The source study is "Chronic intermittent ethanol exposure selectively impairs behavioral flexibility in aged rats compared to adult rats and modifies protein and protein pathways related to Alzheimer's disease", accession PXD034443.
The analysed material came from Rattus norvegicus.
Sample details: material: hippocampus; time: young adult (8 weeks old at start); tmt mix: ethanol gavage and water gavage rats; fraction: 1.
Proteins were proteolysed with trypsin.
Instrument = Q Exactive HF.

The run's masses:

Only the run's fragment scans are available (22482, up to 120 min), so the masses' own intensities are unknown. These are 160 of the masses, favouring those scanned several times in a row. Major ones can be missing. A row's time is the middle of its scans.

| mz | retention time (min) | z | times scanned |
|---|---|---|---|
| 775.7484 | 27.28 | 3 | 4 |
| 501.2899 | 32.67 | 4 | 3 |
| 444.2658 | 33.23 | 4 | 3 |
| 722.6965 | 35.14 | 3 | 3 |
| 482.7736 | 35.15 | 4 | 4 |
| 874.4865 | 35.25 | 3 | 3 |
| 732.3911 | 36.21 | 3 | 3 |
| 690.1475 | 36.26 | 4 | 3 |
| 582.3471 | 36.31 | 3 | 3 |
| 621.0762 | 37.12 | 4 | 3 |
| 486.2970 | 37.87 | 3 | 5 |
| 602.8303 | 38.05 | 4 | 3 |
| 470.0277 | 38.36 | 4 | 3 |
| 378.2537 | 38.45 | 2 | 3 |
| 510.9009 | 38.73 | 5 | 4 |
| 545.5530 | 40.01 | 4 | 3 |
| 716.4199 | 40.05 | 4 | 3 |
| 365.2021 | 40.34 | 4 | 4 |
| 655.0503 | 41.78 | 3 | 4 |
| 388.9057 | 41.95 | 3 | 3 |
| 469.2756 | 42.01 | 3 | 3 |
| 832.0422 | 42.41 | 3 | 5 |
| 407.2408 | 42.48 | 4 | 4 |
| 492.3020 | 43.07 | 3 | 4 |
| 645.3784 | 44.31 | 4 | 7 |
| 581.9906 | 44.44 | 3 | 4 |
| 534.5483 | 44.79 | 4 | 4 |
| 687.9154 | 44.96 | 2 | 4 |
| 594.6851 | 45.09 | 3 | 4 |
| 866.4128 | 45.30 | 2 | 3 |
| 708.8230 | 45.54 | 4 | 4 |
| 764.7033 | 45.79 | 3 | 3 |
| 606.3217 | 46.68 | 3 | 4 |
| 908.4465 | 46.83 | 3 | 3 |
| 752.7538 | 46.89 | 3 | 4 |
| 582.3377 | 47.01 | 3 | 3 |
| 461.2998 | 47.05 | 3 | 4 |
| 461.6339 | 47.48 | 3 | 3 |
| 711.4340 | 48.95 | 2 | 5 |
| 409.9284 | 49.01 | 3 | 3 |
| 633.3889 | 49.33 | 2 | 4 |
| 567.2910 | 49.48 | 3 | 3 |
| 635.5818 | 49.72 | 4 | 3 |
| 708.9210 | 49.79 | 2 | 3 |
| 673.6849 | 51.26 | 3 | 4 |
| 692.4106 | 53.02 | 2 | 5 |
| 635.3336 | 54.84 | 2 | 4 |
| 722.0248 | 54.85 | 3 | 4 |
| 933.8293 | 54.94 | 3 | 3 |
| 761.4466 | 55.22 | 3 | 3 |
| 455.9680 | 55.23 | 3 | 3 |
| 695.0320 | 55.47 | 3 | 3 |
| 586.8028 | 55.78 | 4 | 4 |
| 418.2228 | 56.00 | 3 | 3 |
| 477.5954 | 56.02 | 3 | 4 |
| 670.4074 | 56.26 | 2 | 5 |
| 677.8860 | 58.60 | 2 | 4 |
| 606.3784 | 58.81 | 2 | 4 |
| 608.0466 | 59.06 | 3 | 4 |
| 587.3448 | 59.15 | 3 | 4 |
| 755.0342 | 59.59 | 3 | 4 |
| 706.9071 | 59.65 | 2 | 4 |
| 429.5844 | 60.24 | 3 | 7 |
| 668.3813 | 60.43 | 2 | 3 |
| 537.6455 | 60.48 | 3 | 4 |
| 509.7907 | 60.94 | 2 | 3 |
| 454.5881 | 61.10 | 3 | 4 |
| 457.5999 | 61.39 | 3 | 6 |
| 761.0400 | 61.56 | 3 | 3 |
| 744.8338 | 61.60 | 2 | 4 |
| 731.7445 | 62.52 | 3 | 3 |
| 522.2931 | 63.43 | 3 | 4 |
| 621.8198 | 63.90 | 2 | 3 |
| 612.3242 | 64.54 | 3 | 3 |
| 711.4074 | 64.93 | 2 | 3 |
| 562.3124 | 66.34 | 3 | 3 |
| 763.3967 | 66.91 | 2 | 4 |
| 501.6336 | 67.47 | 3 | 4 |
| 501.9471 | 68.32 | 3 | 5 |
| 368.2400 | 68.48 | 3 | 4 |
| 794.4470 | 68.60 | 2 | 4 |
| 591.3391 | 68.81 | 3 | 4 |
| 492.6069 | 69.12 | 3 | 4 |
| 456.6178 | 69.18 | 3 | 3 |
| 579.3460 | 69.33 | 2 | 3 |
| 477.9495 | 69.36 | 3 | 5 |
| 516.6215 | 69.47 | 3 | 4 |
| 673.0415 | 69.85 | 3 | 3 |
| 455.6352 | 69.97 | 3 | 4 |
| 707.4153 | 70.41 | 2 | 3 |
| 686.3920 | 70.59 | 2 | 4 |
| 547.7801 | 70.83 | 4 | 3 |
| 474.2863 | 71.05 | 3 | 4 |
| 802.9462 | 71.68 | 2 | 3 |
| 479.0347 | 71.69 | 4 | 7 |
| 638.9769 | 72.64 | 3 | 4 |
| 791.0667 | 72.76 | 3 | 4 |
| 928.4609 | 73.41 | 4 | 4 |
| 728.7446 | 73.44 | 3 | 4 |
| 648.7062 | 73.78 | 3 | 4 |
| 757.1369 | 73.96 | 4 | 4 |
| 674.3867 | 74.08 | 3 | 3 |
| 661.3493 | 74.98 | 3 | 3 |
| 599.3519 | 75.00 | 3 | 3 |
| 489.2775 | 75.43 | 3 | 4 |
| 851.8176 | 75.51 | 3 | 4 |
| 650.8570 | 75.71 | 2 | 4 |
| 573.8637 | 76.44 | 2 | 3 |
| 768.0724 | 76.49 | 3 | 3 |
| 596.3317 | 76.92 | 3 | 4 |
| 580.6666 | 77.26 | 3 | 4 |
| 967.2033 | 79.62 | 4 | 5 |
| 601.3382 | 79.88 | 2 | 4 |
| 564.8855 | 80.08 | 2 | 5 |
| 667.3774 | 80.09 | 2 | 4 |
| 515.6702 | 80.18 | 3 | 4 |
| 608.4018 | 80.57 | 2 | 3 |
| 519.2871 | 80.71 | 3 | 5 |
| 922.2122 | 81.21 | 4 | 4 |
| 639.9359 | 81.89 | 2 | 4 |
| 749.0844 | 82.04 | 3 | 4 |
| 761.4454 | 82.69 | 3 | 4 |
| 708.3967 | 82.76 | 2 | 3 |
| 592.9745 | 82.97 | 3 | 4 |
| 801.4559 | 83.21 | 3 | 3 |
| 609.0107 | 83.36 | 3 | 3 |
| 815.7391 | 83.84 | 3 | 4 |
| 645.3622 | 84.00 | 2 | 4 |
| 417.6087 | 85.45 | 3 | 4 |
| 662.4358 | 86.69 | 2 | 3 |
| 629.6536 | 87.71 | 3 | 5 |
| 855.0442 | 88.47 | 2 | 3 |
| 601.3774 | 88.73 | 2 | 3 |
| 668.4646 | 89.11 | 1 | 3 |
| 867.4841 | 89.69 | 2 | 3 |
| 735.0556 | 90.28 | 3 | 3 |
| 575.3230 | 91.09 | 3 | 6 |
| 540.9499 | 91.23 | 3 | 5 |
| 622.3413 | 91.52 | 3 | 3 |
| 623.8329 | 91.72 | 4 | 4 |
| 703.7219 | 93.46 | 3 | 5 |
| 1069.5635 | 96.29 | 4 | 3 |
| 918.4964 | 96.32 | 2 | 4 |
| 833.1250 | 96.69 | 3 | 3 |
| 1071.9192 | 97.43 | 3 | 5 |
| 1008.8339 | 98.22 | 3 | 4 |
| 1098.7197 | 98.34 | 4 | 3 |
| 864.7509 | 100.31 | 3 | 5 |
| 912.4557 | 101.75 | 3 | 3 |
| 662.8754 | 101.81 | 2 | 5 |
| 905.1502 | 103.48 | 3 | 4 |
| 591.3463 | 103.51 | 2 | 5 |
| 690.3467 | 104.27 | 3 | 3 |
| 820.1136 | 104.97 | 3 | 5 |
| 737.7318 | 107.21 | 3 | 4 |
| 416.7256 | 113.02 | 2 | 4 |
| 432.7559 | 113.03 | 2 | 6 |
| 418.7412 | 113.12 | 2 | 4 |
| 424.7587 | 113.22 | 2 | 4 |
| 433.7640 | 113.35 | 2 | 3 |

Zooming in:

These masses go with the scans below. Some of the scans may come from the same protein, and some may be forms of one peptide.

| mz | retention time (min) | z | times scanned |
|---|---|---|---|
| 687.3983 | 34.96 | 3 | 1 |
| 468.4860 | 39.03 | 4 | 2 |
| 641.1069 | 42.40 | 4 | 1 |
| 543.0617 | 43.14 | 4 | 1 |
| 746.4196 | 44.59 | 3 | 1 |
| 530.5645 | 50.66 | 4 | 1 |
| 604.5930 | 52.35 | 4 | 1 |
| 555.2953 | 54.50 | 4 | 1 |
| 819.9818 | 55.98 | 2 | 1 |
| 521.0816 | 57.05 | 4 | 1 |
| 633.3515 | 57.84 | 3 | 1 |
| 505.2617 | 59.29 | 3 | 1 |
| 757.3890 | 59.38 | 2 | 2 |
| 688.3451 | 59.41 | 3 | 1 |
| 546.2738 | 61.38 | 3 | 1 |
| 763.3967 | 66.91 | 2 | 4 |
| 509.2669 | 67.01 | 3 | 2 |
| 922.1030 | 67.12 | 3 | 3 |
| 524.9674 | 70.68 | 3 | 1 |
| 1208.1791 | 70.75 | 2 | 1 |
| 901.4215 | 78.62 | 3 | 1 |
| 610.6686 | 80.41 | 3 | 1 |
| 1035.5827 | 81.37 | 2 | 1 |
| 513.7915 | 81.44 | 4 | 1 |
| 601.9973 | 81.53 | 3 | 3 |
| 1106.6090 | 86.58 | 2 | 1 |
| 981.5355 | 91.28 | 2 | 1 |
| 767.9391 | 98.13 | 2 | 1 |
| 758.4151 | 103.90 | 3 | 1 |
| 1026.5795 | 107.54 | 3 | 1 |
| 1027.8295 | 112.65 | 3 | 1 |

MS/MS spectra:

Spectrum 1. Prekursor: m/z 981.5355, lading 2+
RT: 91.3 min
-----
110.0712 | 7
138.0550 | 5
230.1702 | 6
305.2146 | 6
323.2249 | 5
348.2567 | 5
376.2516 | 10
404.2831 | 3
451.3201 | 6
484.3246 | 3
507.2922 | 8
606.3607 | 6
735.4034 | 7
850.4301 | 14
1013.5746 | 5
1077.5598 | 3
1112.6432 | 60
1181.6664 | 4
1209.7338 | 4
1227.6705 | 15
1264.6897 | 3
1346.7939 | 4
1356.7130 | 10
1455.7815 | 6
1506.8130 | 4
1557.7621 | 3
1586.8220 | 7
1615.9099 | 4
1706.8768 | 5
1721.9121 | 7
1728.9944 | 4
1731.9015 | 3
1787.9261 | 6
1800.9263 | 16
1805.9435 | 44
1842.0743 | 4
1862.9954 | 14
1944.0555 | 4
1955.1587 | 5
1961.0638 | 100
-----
Rank 1: (tmtpro)-AMVEN(deam)GGLVTSNPLRV
Probability: 0.90
Protein: Very long-chain specific acyl-CoA dehydrogenase, mitochondrial (Acadvl, P45953)
Ion assignments:
  1112.64 y11
  1227.67 y12
  850.43 b5
  376.25 b1
  1356.71 y13
  507.29 b2
  735.40 b4
  1586.82 y15
  606.36 b3
  305.21 tag ion
  1455.78 y14
  348.26 a1
  484.32 y4
  1077.56 b8

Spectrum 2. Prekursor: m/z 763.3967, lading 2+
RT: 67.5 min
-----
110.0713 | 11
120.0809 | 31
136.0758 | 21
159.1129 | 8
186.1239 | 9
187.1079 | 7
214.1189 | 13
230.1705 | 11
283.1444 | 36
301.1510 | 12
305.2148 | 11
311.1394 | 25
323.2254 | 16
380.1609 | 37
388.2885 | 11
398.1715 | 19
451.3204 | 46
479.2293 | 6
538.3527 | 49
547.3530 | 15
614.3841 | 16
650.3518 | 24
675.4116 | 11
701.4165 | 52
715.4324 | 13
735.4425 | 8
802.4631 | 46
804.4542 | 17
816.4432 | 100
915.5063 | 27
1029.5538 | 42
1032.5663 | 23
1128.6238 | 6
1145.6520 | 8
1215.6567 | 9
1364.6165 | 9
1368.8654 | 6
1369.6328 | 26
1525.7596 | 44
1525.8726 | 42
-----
Rank 1: FYSVNVDYSK(tmtpro)
Probability: 0.99
Protein: Cytochrome c oxidase subunit NDUFA4 (Ndufa4, A6IDY9)
Ion assignments:
  816.44 y4
  701.42 y3
  538.35 y2
  451.32 y1
  1029.55 y6
  380.16 b3-H2O
  283.14 a2
  120.08 imm F
  915.51 y5
  311.14 b2
  136.08 imm Y
  398.17 b3
  214.12 internal VN
  301.15 internal SVN
  305.21 tag ion
  1215.66 y8
  186.12 internal VN-CO
  159.11 internal SV-CO
  187.11 internal SV
  1128.62 y7
  479.23 b4-H2O

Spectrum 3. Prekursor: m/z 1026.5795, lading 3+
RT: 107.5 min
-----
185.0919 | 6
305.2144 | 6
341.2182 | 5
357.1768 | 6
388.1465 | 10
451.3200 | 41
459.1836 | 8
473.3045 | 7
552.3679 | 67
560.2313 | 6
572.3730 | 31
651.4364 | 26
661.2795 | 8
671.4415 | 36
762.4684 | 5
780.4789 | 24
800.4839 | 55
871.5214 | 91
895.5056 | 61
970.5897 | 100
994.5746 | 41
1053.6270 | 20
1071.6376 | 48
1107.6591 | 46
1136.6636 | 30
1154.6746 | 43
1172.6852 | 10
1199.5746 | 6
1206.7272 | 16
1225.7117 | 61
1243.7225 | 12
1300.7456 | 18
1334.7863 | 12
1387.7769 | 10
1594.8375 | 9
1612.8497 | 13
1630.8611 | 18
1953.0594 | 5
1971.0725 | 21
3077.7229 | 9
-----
Rank 1: (tmtpro)-PAVVEAVTTAGSQDIQVLVDEVTK(tmtpro)
Probability: 0.99
Protein: Methionine--tRNA ligase, cytoplasmic (Mars1, D3Z941)
Ion assignments:
  970.59 b7
  871.52 b6
  552.37 y2
  1225.71 b10-H2O
  895.51 y5
  800.48 b5
  1071.64 b8
  1107.66 y7
  1154.67 b9-H2O
  994.57 y6
  451.32 y1
  671.44 b4
  572.37 b3
  651.44 y3
  780.48 y4
  1971.07 b17
  1053.63 b8-H2O
  1630.86 b14
  1300.75 b11
  1206.73 y8
  1612.85 b14-H2O
  1334.79 y9
  1243.72 b10
  1172.69 b9
  388.15 internal GSQD
  1387.78 b12
  3077.72 parent
  473.30 b2
  305.21 tag ion
  357.18 internal QDI
  1953.06 b17-H2O
  341.22 internal IQV
  762.47 y4-H2O

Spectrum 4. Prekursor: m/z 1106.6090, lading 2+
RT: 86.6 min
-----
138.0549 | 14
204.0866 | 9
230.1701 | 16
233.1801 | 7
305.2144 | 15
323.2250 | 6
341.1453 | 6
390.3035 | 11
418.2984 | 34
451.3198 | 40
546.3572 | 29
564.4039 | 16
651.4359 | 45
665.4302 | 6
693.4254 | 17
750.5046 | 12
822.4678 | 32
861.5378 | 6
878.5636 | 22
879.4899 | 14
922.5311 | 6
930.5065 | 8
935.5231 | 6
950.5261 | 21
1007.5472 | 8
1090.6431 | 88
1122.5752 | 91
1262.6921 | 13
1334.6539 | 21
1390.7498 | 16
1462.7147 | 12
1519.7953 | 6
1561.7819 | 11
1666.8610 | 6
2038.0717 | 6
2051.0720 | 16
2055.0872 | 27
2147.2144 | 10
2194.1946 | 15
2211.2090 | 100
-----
Rank 1: (tmtpro)-LQFEGAGDPDQVSLK(tmtpro)
Probability: 0.99
Protein: VIP peptides (Vip, P01283)
Ion assignments:
  1122.58 b8
  1090.64 y7
  651.44 y3
  451.32 y1
  418.30 b1
  822.47 b4
  546.36 b2
  878.56 y5
  950.53 b6
  1334.65 b10
  693.43 b3
  564.40 y2
  1390.75 y11
  305.21 tag ion
  879.49 b5
  1262.69 y9
  750.50 y4
  1462.71 b11
  1561.78 b12
  390.30 a1
  1007.55 b7
  1666.86 y13
  665.43 a3
  922.53 a6
  861.54 y5-NH3
  341.15 internal PDQ
  1519.80 y12

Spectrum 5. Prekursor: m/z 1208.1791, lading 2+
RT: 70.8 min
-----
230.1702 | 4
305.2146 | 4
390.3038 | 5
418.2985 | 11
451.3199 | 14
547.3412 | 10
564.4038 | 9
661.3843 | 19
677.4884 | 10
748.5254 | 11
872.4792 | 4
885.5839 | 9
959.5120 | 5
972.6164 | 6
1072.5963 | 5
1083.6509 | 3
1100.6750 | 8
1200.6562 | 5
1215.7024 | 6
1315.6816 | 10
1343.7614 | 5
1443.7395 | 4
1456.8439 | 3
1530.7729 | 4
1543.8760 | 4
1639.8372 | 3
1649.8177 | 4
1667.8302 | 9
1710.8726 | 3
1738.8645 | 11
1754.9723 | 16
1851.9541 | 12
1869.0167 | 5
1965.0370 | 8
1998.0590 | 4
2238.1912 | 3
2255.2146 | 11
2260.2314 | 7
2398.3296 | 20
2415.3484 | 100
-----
Rank 1: (tmtpro)-IENPNSLQDQSHALLK(tmtpro)
Probability: 0.99
Protein: Ankyrin 2 (Ank2, A0A0G2KAS9)
Ion assignments:
  2415.35 parent
  661.38 b3
  1754.97 y13
  451.32 y1
  1851.95 b14
  748.53 y4
  1738.86 b13
  418.30 b1
  677.49 y3
  547.34 b2
  1315.68 b9
  564.40 y2
  1667.83 b12
  885.58 y5
  1100.68 y7
  1965.04 b15
  972.62 y6
  1215.70 y8
  1869.02 y14
  1200.66 b8
  1343.76 y9
  1072.60 b7
  390.30 a1
  959.51 b6
  1543.88 y11
  872.48 b5
  305.21 tag ion
  1998.06 y15
  1443.74 b10
  1530.77 b11
  1649.82 b12-H2O
  1083.65 y7-NH3
  1639.84 a12
  1710.87 a13
  1456.84 y10

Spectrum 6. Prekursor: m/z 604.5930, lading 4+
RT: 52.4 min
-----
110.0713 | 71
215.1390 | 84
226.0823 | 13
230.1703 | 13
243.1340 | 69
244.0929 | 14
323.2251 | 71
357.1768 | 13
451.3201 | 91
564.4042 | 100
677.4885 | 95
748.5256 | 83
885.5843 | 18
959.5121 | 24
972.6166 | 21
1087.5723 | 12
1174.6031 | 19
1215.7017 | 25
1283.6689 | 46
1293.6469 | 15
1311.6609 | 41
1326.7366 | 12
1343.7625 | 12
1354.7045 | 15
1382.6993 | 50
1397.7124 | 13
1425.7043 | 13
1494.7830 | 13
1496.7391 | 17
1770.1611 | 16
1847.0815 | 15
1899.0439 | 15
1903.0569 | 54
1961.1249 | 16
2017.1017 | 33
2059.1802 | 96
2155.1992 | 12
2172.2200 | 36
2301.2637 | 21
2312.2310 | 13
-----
The same neutral mass as scan 5, in a different charge state, but 18 min earlier. The peaks in common include that scan's y1, y2, y3, y4, y5, y6, y8 and y9.
Rank 1: (tmtpro)-IENPNSLQDQSHALLK(tmtpro)
Probability: 0.99
Protein: Ankyrin 2 (Ank2, A0A0G2KAS9)
Ion assignments:
  564.40 y2
  677.49 y3
  451.32 y1
  748.53 y4
  110.07 imm H
  1215.70 y8
  959.51 b6
  972.62 y6
  885.58 y5
  244.09 internal EN
  226.08 internal EN-H2O
  357.18 internal LQD
  1326.74 y9-NH3
  1343.76 y9

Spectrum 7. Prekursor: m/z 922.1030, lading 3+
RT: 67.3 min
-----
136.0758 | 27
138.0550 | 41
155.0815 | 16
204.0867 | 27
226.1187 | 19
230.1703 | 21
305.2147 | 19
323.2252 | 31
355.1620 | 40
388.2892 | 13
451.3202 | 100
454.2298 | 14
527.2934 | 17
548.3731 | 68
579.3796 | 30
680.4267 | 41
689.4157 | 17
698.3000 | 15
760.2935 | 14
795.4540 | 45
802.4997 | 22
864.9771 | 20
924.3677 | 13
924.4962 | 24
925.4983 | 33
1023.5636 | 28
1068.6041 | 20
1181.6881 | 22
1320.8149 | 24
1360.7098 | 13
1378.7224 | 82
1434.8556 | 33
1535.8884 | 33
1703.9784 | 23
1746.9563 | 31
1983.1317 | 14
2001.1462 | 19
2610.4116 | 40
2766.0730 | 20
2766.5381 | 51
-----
Rank 1: MQDQQEYYVTTPGAEVEDTQK(tmtpro)
Probability: 0.90
Protein: Ankyrin 2 (Ank2, A0A0G2KAS9)
Ion assignments:
  451.32 y1
  795.45 y4
  680.43 y3
  355.16 internal PGAE
  579.38 y2
  1023.56 y6
  136.08 imm Y
  924.50 y5
  305.21 tag ion
  226.12 internal PGA
  760.29 b6
  454.23 internal PGAEV

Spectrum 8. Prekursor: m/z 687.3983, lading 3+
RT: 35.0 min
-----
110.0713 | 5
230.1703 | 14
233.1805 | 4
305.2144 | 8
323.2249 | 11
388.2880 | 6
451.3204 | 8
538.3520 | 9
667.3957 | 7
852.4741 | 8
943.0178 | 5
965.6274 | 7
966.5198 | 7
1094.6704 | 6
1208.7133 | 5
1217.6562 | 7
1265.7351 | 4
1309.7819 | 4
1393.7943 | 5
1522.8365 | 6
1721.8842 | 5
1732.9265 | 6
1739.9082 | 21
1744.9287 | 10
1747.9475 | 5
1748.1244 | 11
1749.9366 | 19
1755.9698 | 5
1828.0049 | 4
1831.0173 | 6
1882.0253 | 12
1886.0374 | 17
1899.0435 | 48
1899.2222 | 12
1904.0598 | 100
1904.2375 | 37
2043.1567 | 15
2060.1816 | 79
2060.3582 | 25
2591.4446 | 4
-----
Rank 1: (tmtpro)-K(tmtpro)VEENGQESK(tmtpro)
Probability: 0.90
Protein: Unc-80 homolog, NALCN channel complex subunit (Unc80, D3ZXX3)
Ion assignments:
  2060.18 parent
  538.35 y2
  451.32 y1
  305.21 tag ion
  852.47 y5
  965.63 b3
  966.52 y6
  667.40 y3
  1094.67 b4
  1522.84 b8
  1208.71 b5
  1393.79 b7
  1265.74 b6

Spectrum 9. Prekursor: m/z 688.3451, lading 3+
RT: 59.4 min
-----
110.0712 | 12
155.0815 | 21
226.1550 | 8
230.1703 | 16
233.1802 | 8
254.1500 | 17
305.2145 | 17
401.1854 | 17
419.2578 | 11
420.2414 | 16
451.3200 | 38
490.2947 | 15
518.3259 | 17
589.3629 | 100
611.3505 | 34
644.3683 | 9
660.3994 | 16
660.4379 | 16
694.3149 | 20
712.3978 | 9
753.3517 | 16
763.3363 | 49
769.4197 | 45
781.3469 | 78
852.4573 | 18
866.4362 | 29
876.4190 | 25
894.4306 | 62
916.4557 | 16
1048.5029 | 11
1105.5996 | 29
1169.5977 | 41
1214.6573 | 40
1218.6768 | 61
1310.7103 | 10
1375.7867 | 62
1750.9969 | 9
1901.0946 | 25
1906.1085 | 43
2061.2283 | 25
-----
Rank 1: (tmtpro)-DC(cam)NSLPGVM(ox)GTC(cam)K(tmtpro)
Probability: 0.99
Protein: receptor protein-tyrosine kinase (Epha4, D3ZZK3)
Ion assignments:
  781.35 b4
  894.43 b5
  1218.68 y9-CH4SO
  763.34 b4-H2O
  769.42 y4
  1169.60 y8
  451.32 y1
  611.35 y2
  866.44 a5
  1105.60 y8-CH4SO
  876.42 b5-H2O
  155.08 internal PG
  694.31 b3
  852.46 y5-CH4SO
  401.19 internal PGVM(ox)
  254.15 internal PGV
  305.21 tag ion
  916.46 y5
  420.24 b1
  753.35 a4
  1048.50 b7
  712.40 y3

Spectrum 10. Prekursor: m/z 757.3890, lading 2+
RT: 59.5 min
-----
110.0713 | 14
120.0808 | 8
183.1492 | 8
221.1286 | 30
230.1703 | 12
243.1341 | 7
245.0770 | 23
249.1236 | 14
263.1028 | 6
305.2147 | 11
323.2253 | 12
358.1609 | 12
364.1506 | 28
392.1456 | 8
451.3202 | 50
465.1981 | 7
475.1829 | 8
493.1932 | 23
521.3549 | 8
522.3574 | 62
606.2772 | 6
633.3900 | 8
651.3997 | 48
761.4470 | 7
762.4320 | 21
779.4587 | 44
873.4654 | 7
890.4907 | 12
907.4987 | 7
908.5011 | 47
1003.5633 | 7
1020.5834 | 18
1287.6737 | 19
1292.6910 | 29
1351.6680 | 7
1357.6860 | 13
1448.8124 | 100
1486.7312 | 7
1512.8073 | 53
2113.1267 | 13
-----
Rank 1: TFDELEQEAK(tmtpro)
Probability: 0.99
Protein: Ankyrin 2 (Ank2, A0A0G2KAS9)
Ion assignments:
  522.36 y2
  451.32 y1
  651.40 y3
  908.50 y5
  779.46 y4
  221.13 a2
  364.15 b3
  493.19 b4
  245.08 internal DE
  762.43 y4-NH3
  249.12 b2
  358.16 internal DEL
  890.49 y5-H2O
  305.21 tag ion
  392.15 internal FDE
  475.18 b4-H2O
  120.08 imm F
  633.39 y3-H2O
  465.20 a4
  243.13 internal EL
  761.45 y4-H2O
  606.28 b5
  263.10 internal FD

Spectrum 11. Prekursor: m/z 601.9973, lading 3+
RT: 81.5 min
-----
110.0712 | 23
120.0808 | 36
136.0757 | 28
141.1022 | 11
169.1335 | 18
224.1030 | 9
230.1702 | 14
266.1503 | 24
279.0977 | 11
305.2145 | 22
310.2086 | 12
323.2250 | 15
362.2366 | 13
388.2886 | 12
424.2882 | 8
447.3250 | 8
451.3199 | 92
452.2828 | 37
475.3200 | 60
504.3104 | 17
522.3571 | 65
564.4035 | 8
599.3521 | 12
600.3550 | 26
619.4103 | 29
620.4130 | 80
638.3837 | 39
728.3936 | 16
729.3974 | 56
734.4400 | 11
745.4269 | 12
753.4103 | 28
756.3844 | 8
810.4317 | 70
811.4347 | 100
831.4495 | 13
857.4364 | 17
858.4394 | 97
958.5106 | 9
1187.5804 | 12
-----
Rank 1: (tmtpro)-FFEEVNDPAK(tmtpro)
Probability: 0.99
Protein: Very long-chain specific acyl-CoA dehydrogenase, mitochondrial (Acadvl, P45953)
Ion assignments:
  451.32 y1
  522.36 y2
  452.28 b1
  120.08 imm F
  619.41 y3
  305.21 tag ion
  857.44 b4
  728.39 b3
  831.45 y5-NH3
  310.21 y3^2
  599.35 b2
  734.44 y4
  424.29 a1

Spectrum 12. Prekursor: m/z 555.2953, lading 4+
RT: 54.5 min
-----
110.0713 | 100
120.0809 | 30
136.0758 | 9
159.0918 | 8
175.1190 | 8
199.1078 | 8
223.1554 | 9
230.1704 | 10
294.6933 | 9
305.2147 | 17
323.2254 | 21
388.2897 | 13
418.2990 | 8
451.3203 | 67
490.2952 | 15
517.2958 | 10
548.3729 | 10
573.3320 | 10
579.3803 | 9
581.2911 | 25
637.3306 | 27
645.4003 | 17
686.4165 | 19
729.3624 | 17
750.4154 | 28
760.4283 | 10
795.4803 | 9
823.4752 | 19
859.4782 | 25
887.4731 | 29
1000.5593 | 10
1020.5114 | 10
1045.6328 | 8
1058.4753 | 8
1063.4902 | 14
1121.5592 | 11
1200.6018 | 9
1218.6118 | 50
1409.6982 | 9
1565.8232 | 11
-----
Rank 1: (tmtpro)-GQM(ox)LHIPTMEN(deam)GHK(tmtpro)
Probability: 0.99
Protein: Branched-chain-amino-acid aminotransferase, cytosolic (Bcat1, P54690)
Ion assignments:
  110.07 imm H
  451.32 y1
  1218.61 y8
  887.47 b5
  750.42 b4
  637.33 b3
  859.48 a5
  686.42 b4-CH4SO
  823.48 b5-CH4SO
  645.40 y3
  305.21 tag ion
  490.30 b2
  1121.56 y7
  760.43 y4
  573.33 b3-CH4SO
  1020.51 y6
  1000.56 b6
  294.69 y2^2
  1200.60 y8-H2O
  199.11 internal PT

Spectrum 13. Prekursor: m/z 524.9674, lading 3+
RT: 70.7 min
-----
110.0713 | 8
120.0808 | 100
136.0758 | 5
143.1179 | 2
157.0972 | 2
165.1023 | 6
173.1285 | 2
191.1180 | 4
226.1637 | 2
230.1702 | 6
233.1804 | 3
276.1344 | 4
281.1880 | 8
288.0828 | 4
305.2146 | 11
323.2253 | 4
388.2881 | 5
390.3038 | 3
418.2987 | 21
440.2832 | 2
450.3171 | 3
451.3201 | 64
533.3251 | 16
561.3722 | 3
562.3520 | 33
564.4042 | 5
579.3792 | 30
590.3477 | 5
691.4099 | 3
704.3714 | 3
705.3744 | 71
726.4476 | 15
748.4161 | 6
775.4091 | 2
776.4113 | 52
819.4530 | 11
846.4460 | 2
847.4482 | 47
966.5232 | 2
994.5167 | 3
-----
Rank 1: (tmtpro)-LDGDAAFQK(tmtpro)
Probability: 0.99
Protein: Ankyrin 2 (Ank2, A0A0G2KAS9)
Ion assignments:
  120.08 imm F
  705.37 b4
  451.32 y1
  776.41 b5
  847.45 b6
  562.35 a3
  579.38 y2
  418.30 b1
  533.33 b2
  726.45 y3
  819.45 a6
  305.21 tag ion
  748.42 a5
  590.35 b3
  276.13 internal FQ
  288.08 internal DGD
  390.30 a1
  561.37 y2-H2O
  994.52 b7
  966.52 y6-NH3
  226.16 y1^2

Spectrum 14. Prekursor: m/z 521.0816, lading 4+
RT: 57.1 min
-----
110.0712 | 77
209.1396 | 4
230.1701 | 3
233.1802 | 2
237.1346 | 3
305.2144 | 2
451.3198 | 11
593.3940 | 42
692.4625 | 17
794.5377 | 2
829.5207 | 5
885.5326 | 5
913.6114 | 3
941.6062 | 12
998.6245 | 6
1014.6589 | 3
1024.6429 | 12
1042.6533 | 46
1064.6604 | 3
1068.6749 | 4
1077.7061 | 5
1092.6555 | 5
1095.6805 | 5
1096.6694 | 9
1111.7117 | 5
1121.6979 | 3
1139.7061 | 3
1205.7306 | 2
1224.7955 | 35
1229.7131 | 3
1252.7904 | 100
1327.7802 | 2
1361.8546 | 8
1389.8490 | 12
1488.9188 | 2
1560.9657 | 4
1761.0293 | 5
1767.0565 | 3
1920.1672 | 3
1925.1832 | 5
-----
Rank 1: (tmtpro)-K(tmtpro)GFTPLHVAAK(tmtpro)
Probability: 0.99
Protein: Ankyrin 2 (Ank2, A0A0G2KAS9)
Ion assignments:
  1252.79 b6
  110.07 imm H
  1042.65 b4
  593.39 y3
  1224.80 a6
  692.46 y4
  1024.64 b4-H2O
  941.61 b3
  1389.85 b7
  451.32 y1
  1361.85 a7
  829.52 y5
  1111.71 a5
  209.14 internal HV-CO
  1014.66 a4
  913.61 a3
  1139.71 b5
  237.13 internal HV
  1121.70 b5-H2O
  794.54 b2
  1488.92 b8
  305.21 tag ion
  1327.78 y10-NH3

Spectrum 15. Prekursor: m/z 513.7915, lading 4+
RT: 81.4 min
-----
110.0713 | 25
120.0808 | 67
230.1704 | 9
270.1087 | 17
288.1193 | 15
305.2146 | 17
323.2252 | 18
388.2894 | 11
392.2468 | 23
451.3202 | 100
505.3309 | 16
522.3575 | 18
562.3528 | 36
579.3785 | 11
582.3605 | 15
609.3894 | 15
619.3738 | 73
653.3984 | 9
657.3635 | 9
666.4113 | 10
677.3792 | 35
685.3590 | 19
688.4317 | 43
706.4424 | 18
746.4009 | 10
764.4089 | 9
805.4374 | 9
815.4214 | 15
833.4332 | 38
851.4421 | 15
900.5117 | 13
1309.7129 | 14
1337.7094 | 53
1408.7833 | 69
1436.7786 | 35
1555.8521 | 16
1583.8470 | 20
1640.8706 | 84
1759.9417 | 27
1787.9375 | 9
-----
Rank 1: unidentified

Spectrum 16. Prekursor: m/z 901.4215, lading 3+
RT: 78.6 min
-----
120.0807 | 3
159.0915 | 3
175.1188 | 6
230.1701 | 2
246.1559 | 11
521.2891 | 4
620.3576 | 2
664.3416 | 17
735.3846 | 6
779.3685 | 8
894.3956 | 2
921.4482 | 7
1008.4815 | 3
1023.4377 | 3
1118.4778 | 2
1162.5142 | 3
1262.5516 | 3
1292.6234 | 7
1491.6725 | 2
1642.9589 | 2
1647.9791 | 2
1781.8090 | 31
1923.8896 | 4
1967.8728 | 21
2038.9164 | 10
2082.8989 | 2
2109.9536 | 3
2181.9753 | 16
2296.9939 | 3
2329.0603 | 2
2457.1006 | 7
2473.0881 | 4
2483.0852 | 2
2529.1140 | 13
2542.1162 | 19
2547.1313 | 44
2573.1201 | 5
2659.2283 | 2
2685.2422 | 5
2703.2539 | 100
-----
Rank 1: (tmtpro)-TDVDADSWSEIREDDAAFEAR
Probability: 0.99
Protein: Ankyrin 2 (Ank2, A0A0G2KAS9)
Ion assignments:
  1781.81 y15
  1967.87 y17
  664.34 y6
  2181.98 y19
  246.16 y2
  2038.92 b15
  779.37 y7
  1292.62 y11
  921.45 b6
  2457.10 b19
  735.38 b4
  175.12 y1
  521.29 b2
  1923.89 b14
  1023.44 y9
  159.09 imm W
  1162.51 y10-NH3
  120.08 imm F
  1008.48 b7
  2109.95 b16
  2296.99 y20
  894.40 y8
  2082.90 y18
  1491.67 y13-NH3
  620.36 b3

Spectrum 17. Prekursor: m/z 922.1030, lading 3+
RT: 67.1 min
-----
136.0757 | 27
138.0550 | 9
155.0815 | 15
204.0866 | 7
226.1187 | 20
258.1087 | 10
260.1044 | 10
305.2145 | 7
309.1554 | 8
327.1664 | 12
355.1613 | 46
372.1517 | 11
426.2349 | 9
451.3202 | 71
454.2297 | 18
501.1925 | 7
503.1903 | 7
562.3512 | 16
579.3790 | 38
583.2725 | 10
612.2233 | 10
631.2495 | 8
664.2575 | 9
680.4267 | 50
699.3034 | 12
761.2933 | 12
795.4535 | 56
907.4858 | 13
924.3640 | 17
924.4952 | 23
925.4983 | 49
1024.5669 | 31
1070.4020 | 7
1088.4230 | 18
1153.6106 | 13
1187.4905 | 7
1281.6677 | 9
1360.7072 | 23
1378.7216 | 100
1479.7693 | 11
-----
Same precursor as scan 7 and at about the same time. Recurring here: scan 7's y1, y2, y3, y4 and y5.
Rank 1: MQDQQEYYVTTPGAEVEDTQK(tmtpro)
Probability: 0.90
Protein: Ankyrin 2 (Ank2, A0A0G2KAS9)
Ion assignments:
  451.32 y1
  795.45 y4
  680.43 y3
  355.16 internal PGAE
  579.38 y2
  136.08 imm Y
  924.50 y5
  226.12 internal PGA
  454.23 internal PGAEV
  562.35 y2-NH3
  155.08 internal PG
  327.17 internal TPGA
  372.15 internal QDQ
  258.11 internal QE
  583.27 internal PGAEVE
  260.10 b2
  631.25 b5
  305.21 tag ion
  503.19 b4
  501.19 internal DQQE

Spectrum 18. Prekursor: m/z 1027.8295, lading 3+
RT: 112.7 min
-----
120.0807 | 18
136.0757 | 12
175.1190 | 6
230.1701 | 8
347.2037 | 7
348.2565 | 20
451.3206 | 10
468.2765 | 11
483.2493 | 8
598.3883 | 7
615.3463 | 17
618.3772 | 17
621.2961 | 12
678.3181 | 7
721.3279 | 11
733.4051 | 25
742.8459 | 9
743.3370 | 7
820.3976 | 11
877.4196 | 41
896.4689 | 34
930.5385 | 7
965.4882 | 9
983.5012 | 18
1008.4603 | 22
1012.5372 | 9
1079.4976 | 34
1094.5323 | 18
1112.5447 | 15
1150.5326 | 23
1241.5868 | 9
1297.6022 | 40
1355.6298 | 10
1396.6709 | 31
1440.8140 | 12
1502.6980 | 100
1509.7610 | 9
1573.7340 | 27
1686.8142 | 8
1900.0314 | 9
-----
Rank 1: none found

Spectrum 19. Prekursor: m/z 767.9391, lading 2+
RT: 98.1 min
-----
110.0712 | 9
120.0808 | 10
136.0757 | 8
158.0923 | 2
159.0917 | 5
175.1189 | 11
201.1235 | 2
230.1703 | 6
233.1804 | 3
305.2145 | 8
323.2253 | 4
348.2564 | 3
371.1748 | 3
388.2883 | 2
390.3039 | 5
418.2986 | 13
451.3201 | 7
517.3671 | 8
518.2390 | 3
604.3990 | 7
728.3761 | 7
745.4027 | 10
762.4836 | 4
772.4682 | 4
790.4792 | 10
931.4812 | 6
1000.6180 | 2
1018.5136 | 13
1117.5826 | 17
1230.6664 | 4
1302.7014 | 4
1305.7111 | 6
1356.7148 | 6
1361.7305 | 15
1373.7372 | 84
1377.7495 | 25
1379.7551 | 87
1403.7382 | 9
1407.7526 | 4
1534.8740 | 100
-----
Rank 1: (tmtpro)-LVSWPLC(cam)SLR
Probability: 0.99
Protein: Docking protein 4 (Dok4, B0BNA8)
Ion assignments:
  1534.87 parent
  1117.58 y9
  1018.51 y8
  418.30 b1
  175.12 y1
  745.40 y6
  790.48 b4
  305.21 tag ion
  517.37 b2
  604.40 b3
  728.38 y6-NH3
  931.48 y7
  390.30 a1
  159.09 imm W
  772.47 b4-H2O
  762.48 a4
  371.17 internal PLC(cam)
  518.24 y4-NH3
  1000.62 b6
  158.09 y1-NH3

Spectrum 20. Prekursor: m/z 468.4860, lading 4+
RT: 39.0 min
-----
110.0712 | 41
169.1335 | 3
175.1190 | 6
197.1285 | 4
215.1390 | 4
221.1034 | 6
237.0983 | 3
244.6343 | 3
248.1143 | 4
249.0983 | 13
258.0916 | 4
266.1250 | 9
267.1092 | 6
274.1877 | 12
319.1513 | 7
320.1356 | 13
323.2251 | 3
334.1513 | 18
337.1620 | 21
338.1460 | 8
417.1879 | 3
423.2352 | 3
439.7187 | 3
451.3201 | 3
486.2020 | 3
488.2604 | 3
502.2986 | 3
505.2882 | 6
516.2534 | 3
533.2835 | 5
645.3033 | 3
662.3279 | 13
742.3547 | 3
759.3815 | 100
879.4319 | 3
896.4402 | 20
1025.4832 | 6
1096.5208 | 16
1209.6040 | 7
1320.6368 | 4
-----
Rank 1: QHAPVEIAEHPC(cam)VEVR
Probability: 0.99
Protein: Ankyrin 2 (Ank2, A0A0G2KAS9)
Ion assignments:
  759.38 y6
  110.07 imm H
  337.16 b3
  896.44 y7
  1096.52 y9
  320.14 b3-NH3
  249.10 b2-NH3
  662.33 b6
  274.19 y2
  266.13 b2
  338.15 internal AEH
  1209.60 b11
  319.15 b3-H2O
  175.12 y1
  505.29 a5
  267.11 internal EH
  1025.48 y8
  533.28 b5
  1320.64 y11-H2O
  248.11 b2-H2O
  197.13 internal PV
  258.09 internal PC(cam)
  486.20 internal PC(cam)VE
  516.25 b5-NH3
  169.13 internal PV-CO
  502.30 y4
  645.30 b6-NH3
  742.35 y6-NH3
  417.19 b4-NH3
  439.72 y7-H2O^2

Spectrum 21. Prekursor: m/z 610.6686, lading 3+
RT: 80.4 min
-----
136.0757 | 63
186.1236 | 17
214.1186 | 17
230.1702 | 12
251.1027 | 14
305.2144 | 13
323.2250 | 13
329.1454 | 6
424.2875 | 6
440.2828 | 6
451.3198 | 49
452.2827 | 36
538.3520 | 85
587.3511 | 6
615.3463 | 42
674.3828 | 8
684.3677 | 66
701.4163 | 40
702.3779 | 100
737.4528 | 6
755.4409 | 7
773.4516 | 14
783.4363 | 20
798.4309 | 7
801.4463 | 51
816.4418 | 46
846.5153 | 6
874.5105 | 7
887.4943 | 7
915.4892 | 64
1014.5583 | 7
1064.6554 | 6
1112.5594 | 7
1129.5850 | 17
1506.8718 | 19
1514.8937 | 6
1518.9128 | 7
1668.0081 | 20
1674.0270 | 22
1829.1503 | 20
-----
Against scan 2, the neutral mass is about 304.21 Da heavier. Shared peaks include scan 2's y1, y2, y3 and y4. Moved by the same mass: that scan's b2 to 615.35, b3 to 702.38.
Rank 1: (tmtpro)-FYSVNVDYSK(tmtpro)
Probability: 0.99
Protein: Cytochrome c oxidase subunit NDUFA4 (Ndufa4, A6IDY9)
Ion assignments:
  702.38 b3
  538.35 y2
  684.37 b3-H2O
  915.49 b5
  136.08 imm Y
  801.45 b4
  451.32 y1
  816.44 y4
  615.35 b2
  701.42 y3
  452.28 b1
  783.44 b4-H2O
  1129.59 b7
  214.12 internal VN
  186.12 internal VN-CO
  773.45 a4
  251.10 internal YS
  305.21 tag ion
  674.38 a3
  1112.56 b7-NH3
  798.43 y4-H2O
  1014.56 b6
  887.49 a5
  329.15 internal NVD
  424.29 a1
  587.35 a2

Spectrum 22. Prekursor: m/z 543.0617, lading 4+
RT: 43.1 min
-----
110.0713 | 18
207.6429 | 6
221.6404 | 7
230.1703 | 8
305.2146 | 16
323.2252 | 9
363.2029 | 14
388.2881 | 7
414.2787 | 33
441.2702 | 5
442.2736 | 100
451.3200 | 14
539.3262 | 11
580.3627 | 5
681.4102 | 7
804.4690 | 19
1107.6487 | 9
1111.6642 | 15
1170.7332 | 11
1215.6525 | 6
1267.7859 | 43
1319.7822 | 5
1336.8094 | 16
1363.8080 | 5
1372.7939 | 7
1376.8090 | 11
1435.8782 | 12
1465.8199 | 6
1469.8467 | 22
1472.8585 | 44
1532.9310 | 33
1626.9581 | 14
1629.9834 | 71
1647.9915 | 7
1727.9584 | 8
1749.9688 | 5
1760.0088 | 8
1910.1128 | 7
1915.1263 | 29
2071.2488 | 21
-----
Rank 1: (tmtpro)-HPPVS(ph)PGK(tmtpro)TEK(tmtpro)
Probability: 0.99
Protein: Ankyrin 2 (Ank2, A0A0G2KAS9)
Ion assignments:
  442.27 b1
  1629.98 y10-H3PO4
  1267.79 y6
  1532.93 y9-H3PO4
  414.28 a1
  804.47 b5-H3PO4
  110.07 imm H
  1336.81 y7-H3PO4
  305.21 tag ion
  451.32 y1
  1435.88 y8-H3PO4
  1170.73 y5
  539.33 b2
  1727.96 y10
  681.41 y3
  221.64 b1^2
  580.36 y2

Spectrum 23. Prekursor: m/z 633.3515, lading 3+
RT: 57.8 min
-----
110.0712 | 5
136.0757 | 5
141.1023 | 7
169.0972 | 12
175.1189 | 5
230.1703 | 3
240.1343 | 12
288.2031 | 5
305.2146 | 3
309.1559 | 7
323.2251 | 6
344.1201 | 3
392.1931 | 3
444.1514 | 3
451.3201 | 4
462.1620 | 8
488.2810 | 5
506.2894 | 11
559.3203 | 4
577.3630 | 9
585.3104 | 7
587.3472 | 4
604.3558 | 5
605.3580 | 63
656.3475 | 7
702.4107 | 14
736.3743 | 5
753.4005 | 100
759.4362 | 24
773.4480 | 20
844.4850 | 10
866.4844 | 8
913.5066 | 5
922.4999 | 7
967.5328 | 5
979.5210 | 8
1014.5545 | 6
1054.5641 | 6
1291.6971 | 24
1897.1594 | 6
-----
Rank 1: (tmtpro)-GGSVPAASTLPAAANGPR
Probability: 0.99
Protein: Ras-related protein Rab-26 (Rab26, P51156)
Ion assignments:
  753.40 y8
  605.36 b4
  773.45 b6
  702.41 b5
  240.13 internal PAA
  169.10 internal PA
  506.29 b3
  844.49 b7
  577.36 a4
  866.48 y9
  656.35 y7
  141.10 internal PA-CO
  585.31 y6
  1014.55 b9-H2O
  1054.56 y11
  913.51 b8-H2O
  967.53 y10
  736.37 y8-NH3
  175.12 y1
  488.28 b3-H2O
  587.35 b4-H2O
  305.21 tag ion

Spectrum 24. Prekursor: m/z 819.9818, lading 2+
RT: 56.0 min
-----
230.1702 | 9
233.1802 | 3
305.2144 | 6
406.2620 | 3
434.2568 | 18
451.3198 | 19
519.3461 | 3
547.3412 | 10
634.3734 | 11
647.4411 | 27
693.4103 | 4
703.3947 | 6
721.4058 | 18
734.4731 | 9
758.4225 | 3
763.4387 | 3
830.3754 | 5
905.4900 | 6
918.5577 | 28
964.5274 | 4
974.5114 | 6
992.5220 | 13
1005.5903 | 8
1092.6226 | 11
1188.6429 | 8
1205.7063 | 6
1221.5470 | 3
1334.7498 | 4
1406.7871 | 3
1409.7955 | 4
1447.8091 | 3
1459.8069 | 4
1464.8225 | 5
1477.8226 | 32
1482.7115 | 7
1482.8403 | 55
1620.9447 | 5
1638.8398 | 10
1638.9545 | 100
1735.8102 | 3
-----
Rank 1: (tmtpro)-EISSPSSPVK(tmtpro)
Probability: 0.99
Protein: Ankyrin 2 (Ank2, A0A0G2KAS9)
Ion assignments:
  1638.95 parent
  918.56 y6
  647.44 y3
  451.32 y1
  434.26 b1
  721.41 b4
  992.52 b7
  634.37 b3
  1092.62 y8
  547.34 b2
  734.47 y4
  1188.64 b9
  1005.59 y7
  703.39 b4-H2O
  974.51 b7-H2O
  905.49 b6
  1205.71 y9
  305.21 tag ion
  964.53 a7
  693.41 a4
  406.26 a1
  519.35 a2

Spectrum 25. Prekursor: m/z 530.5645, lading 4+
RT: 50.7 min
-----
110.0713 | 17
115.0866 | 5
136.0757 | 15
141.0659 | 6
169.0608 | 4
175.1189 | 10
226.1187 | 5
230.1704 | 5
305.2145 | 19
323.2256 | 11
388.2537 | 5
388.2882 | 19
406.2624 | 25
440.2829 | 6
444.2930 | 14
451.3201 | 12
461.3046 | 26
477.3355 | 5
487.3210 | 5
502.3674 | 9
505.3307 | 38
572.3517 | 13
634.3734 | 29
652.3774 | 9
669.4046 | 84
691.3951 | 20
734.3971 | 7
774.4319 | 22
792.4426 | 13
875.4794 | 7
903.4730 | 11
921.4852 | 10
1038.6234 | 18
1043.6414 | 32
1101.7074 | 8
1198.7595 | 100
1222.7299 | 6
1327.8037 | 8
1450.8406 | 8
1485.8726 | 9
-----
Rank 1: (tmtpro)-TVEGTEPK(tmtpro)PQGVIR
Probability: 0.99
Protein: Ankyrin 2 (Ank2, A0A0G2KAS9)
Ion assignments:
  1198.76 y8
  669.40 y6
  505.33 b2
  634.37 b3
  406.26 b1
  774.43 b5-H2O
  691.40 b4
  305.21 tag ion
  444.29 y4
  792.44 b5
  572.35 y5
  903.47 b6-H2O
  175.12 y1
  921.49 b6
  1485.87 y11
  652.38 y6-NH3
  1450.84 b8
  1101.71 y7
  1327.80 y9
  487.32 b2-H2O
  226.12 internal PQ
  477.34 a2

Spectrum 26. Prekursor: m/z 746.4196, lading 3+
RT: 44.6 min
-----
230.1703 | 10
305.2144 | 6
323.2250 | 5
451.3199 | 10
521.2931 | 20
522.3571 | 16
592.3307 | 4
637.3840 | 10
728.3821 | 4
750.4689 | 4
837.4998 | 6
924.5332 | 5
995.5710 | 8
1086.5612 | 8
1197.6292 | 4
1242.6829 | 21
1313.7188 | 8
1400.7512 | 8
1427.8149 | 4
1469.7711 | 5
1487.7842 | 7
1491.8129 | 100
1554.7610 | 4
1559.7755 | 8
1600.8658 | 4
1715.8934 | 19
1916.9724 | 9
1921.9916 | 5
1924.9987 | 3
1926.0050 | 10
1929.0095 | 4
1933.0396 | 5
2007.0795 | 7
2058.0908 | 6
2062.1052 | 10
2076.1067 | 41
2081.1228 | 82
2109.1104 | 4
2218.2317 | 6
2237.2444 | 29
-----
Rank 1: (tmtpro)-SK(tmtpro)SESDASSLDAK(tmtpro)
Probability: 0.99
Protein: Ankyrin 2 (Ank2, A0A0G2KAS9)
Ion assignments:
  2237.24 parent
  1242.68 b6
  1715.89 b11
  522.36 y2
  451.32 y1
  637.38 y3
  1400.75 b8
  995.57 y7
  1313.72 b7
  1487.78 b9
  837.50 y5
  305.21 tag ion
  924.53 y6
  1469.77 b9-H2O
  1600.87 b10
  750.47 y4
  1197.63 y9

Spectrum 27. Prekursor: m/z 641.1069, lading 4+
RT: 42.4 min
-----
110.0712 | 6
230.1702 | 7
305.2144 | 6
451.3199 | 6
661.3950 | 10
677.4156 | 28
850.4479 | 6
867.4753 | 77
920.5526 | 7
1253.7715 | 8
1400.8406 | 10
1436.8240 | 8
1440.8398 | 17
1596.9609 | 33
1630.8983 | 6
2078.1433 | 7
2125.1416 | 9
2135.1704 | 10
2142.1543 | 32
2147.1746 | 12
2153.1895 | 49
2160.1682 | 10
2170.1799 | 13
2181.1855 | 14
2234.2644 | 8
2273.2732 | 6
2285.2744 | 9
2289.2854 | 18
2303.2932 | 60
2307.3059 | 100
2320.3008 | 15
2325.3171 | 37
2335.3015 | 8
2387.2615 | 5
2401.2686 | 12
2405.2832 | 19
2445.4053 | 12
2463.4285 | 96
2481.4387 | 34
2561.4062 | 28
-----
Rank 1: (tmtpro)-AERHS(ph)PVFSGK(tmtpro)PEK(tmtpro)
Probability: 0.90
Protein: Ankyrin 2 (Ank2, A0A0G2KAS9)
Ion assignments:
  867.48 b5-H3PO4
  1596.96 y9
  2561.41 parent
  677.42 y3
  1400.84 y7
  661.40 b3
  1253.77 y6
  920.55 internal PVFSGK(tmtpro)
  110.07 imm H
  451.32 y1
  305.21 tag ion

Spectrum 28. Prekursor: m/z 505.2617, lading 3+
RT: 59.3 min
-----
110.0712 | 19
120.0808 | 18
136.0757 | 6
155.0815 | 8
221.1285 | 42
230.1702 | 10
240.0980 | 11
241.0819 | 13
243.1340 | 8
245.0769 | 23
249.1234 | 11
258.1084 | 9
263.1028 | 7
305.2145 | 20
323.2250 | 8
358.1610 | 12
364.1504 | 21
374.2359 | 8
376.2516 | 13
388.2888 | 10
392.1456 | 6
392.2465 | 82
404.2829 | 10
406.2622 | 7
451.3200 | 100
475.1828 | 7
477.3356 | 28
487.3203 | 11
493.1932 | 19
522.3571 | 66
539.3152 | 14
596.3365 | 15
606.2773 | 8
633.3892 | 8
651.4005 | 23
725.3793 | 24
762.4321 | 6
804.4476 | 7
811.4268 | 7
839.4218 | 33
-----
Same neutral mass as scan 10, in a different charge state and at about the same time. The peaks in common include that scan's b2, b3, b4, b5, y1, y2 and y3.
Rank 1: TFDELEQEAK(tmtpro)
Probability: 0.99
Protein: Ankyrin 2 (Ank2, A0A0G2KAS9)
Ion assignments:
  451.32 y1
  522.36 y2
  221.13 a2
  245.08 internal DE
  651.40 y3
  364.15 b3
  305.21 tag ion
  493.19 b4
  120.08 imm F
  358.16 internal DEL
  249.12 b2
  240.10 internal EQ-H2O
  258.11 internal EQ
  243.13 internal EL
  606.28 b5
  633.39 y3-H2O
  475.18 b4-H2O
  263.10 internal FD
  392.15 internal FDE
  762.43 y4-NH3

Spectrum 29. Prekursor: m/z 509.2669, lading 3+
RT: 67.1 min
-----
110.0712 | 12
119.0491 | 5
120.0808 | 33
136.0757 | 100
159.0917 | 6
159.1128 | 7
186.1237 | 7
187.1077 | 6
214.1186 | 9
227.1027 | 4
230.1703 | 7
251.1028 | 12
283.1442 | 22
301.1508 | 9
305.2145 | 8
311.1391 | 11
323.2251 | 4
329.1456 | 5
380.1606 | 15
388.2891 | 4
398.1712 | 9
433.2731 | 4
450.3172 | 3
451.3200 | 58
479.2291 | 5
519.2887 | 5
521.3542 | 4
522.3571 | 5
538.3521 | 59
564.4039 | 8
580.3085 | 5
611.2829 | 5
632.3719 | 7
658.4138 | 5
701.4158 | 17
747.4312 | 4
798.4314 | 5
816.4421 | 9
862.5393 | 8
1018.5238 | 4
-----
The same neutral mass as scan 2, in a different charge state and at about the same time. Shared peaks include scan 2's b2, b3, y1, y2, y3 and y4.
Rank 1: FYSVNVDYSK(tmtpro)
Probability: 0.99
Protein: Cytochrome c oxidase subunit NDUFA4 (Ndufa4, A6IDY9)
Ion assignments:
  136.08 imm Y
  538.35 y2
  451.32 y1
  120.08 imm F
  283.14 a2
  701.42 y3
  380.16 b3-H2O
  251.10 internal YS
  311.14 b2
  398.17 b3
  816.44 y4
  214.12 internal VN
  301.15 internal SVN
  305.21 tag ion
  159.11 internal SV-CO
  186.12 internal VN-CO
  187.11 internal SV
  611.28 b5
  329.15 internal NVD
  479.23 b4-H2O
  798.43 y4-H2O

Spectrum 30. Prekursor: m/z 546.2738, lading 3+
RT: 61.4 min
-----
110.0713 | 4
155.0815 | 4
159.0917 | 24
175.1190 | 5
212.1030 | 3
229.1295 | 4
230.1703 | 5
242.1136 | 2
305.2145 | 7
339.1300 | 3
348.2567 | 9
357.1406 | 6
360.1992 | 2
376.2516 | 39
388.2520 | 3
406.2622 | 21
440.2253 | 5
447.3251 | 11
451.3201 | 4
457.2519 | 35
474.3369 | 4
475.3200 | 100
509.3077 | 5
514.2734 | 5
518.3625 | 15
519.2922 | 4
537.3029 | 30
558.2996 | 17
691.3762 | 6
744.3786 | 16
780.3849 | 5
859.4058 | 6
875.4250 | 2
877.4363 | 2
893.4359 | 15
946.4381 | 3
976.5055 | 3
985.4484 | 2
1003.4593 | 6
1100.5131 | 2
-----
Rank 1: (tmtpro)-TMPGSDWTPNAR
Probability: 0.99
Protein: Methionine--tRNA ligase, cytoplasmic (Mars1, D3Z941)
Ion assignments:
  457.25 y4
  537.30 b2
  159.09 imm W
  406.26 b1
  558.30 y5
  744.38 y6
  893.44 b6
  305.21 tag ion
  1003.46 y9
  357.14 internal PGSD
  859.41 y7
  691.38 b4
  509.31 a2
  440.23 y4-NH3
  175.12 y1
  155.08 internal PG
  229.13 y4^2
  519.29 b2-H2O
  946.44 y8
  212.10 internal PN
  1100.51 y10
  360.20 y3
  242.11 internal PGS
  985.45 y9-H2O
  875.43 b6-H2O

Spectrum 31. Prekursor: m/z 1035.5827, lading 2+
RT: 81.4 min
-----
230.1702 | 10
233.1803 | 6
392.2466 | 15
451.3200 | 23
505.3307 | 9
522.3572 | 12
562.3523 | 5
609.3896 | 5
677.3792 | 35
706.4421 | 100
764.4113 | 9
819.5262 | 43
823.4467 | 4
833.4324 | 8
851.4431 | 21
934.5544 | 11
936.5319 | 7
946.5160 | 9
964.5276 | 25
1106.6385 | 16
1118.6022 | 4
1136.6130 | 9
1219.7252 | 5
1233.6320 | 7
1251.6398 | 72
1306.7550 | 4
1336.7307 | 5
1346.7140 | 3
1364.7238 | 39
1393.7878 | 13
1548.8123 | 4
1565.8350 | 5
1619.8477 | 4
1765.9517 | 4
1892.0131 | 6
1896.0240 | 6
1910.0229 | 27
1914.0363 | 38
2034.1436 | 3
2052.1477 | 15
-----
Rank 1: (tmtpro)-SLGDSSLATDLPSAK(tmtpro)
Probability: 0.99
Protein: Ankyrin 2 (Ank2, A0A0G2KAS9)
Ion assignments:
  706.44 y4
  1251.64 b10
  819.53 y5
  1364.72 b11
  677.38 b4
  964.53 b7
  451.32 y1
  851.44 b6
  1106.64 y8
  392.25 b1
  1393.79 y11
  522.36 y2
  934.55 y6
  505.33 b2
  946.52 b7-H2O
  764.41 b5
  1136.61 b9
  833.43 b6-H2O
  1233.63 b10-H2O
  936.53 a7
  1336.73 a11
  609.39 y3
  1565.84 y13
  562.35 b3
  1219.73 y9
  1548.81 b13
  1619.85 b14
  1118.60 b9-H2O
  1306.76 y10
  823.45 a6
  1346.71 b11-H2O

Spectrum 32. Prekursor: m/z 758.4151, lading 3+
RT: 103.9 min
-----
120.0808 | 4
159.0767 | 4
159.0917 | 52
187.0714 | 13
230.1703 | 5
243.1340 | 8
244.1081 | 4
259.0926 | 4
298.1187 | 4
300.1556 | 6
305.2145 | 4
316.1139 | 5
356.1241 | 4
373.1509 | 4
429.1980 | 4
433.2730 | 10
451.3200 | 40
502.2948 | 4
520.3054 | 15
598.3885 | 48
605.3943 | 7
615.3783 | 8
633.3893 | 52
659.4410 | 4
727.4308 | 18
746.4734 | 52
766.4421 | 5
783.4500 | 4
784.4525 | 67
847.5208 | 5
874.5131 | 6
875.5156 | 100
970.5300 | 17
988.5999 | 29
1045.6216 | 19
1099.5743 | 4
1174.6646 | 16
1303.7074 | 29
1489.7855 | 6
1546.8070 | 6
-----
Rank 1: (tmtpro)-QSILELGEEWGEFK(tmtpro)
Probability: 0.99
Protein: Branched-chain-amino-acid aminotransferase, cytosolic (Bcat1, P54690)
Ion assignments:
  875.52 b5
  784.45 y4
  746.47 b4
  633.39 b3
  159.09 imm W
  598.39 y2
  451.32 y1
  988.60 b6
  1303.71 b9
  1045.62 b7
  727.43 y3
  970.53 y5
  1174.66 b8
  520.31 b2
  187.07 internal GE
  433.27 b1
  243.13 internal LE
  615.38 b3-H2O
  605.39 a3
  300.16 internal ELG
  1546.81 b11
  1489.79 b10
  847.52 a5
  316.11 internal GEE
  766.44 y4-H2O
  305.21 tag ion
  259.09 internal EE
  373.15 internal EWG
  1099.57 y6
  244.11 internal WG
  159.08 internal GE-CO
  120.08 imm F
  502.29 b2-H2O
  429.20 internal ELGE

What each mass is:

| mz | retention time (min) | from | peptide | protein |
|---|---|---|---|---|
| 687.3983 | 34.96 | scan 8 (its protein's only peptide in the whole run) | (tmtpro)-K(tmtpro)VEENGQESK(tmtpro) | Unc80 (rests on one peptide) |
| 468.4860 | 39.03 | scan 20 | QHAPVEIAEHPC(cam)VEVR | Ank2 |
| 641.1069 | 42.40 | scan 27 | (tmtpro)-AERHS(ph)PVFSGK(tmtpro)PEK(tmtpro) | Ank2 |
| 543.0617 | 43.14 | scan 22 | (tmtpro)-HPPVS(ph)PGK(tmtpro)TEK(tmtpro) | Ank2 |
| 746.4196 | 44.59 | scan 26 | (tmtpro)-SK(tmtpro)SESDASSLDAK(tmtpro) | Ank2 |
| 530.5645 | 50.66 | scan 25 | (tmtpro)-TVEGTEPK(tmtpro)PQGVIR | Ank2 |
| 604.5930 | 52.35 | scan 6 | (tmtpro)-IENPNSLQDQSHALLK(tmtpro) | Ank2 |
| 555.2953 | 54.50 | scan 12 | (tmtpro)-GQM(ox)LHIPTMEN(deam)GHK(tmtpro) | Bcat1 |
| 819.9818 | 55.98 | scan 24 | (tmtpro)-EISSPSSPVK(tmtpro) | Ank2 |
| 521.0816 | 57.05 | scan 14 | (tmtpro)-K(tmtpro)GFTPLHVAAK(tmtpro) | Ank2 |
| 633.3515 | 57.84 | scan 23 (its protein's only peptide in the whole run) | (tmtpro)-GGSVPAASTLPAAANGPR | Rab26 (rests on one peptide) |
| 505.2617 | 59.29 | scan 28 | TFDELEQEAK(tmtpro) | Ank2 |
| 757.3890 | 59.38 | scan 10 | TFDELEQEAK(tmtpro) | Ank2 |
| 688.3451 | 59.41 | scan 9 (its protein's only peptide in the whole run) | (tmtpro)-DC(cam)NSLPGVM(ox)GTC(cam)K(tmtpro) | Epha4 (rests on one peptide) |
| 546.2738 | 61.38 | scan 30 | (tmtpro)-TMPGSDWTPNAR | Mars1 |
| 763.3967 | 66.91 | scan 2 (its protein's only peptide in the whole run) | FYSVNVDYSK(tmtpro) | Ndufa4 (rests on one peptide) |
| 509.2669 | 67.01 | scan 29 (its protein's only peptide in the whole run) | FYSVNVDYSK(tmtpro) | Ndufa4 (rests on one peptide) |
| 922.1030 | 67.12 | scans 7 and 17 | MQDQQEYYVTTPGAEVEDTQK(tmtpro) | Ank2 |
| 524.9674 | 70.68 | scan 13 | (tmtpro)-LDGDAAFQK(tmtpro) | Ank2 |
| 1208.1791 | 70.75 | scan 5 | (tmtpro)-IENPNSLQDQSHALLK(tmtpro) | Ank2 |
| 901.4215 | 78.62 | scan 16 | (tmtpro)-TDVDADSWSEIREDDAAFEAR | Ank2 |
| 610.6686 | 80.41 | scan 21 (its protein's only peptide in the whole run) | (tmtpro)-FYSVNVDYSK(tmtpro) | Ndufa4 (rests on one peptide) |
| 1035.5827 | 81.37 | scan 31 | (tmtpro)-SLGDSSLATDLPSAK(tmtpro) | Ank2 |
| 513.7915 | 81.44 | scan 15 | unknown | - |
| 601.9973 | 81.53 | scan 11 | (tmtpro)-FFEEVNDPAK(tmtpro) | Acadvl |
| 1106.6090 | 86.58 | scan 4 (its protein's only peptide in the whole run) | (tmtpro)-LQFEGAGDPDQVSLK(tmtpro) | Vip (rests on one peptide) |
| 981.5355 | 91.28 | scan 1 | (tmtpro)-AMVEN(deam)GGLVTSNPLRV | Acadvl |
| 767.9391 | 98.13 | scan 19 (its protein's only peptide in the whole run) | (tmtpro)-LVSWPLC(cam)SLR | Dok4 (rests on one peptide) |
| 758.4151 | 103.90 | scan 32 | (tmtpro)-QSILELGEEWGEFK(tmtpro) | Bcat1 |
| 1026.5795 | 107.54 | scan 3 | (tmtpro)-PAVVEAVTTAGSQDIQVLVDEVTK(tmtpro) | Mars1 |
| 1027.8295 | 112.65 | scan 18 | unknown | - |

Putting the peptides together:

- Scans 1 and 11: 2 peptides of Very long-chain specific acyl-CoA dehydrogenase, mitochondrial (Acadvl, P45953). These scans cover residues 112-121 and 640-655 of its 655 residues.
- Scans 3 and 30: 2 peptides of Methionine--tRNA ligase, cytoplasmic (Mars1, D3Z941). These scans cover residues 470-481 and 830-853 of its 979 residues.
- Scans 5, 6, 7, 10, 13, 14, 16, 17, 20, 22, 24, 25, 26, 27, 28 and 31: 13 peptides of Ankyrin 2 (Ank2, A0A0G2KAS9). These scans cover residues 577-587, 1619-1634, 1872-1885, 1933-1943, 2403-2416, 2609-2618, 2875-2884, 3049-3069, 3395-3407, 3610-3625, 3762-3782, 3857-3865 and 3990-4004 of its 4013 residues.
- Scans 12 and 32: 2 peptides of Branched-chain-amino-acid aminotransferase, cytosolic (Bcat1, P54690). These scans cover residues 317-330 and 372-385 of its 411 residues.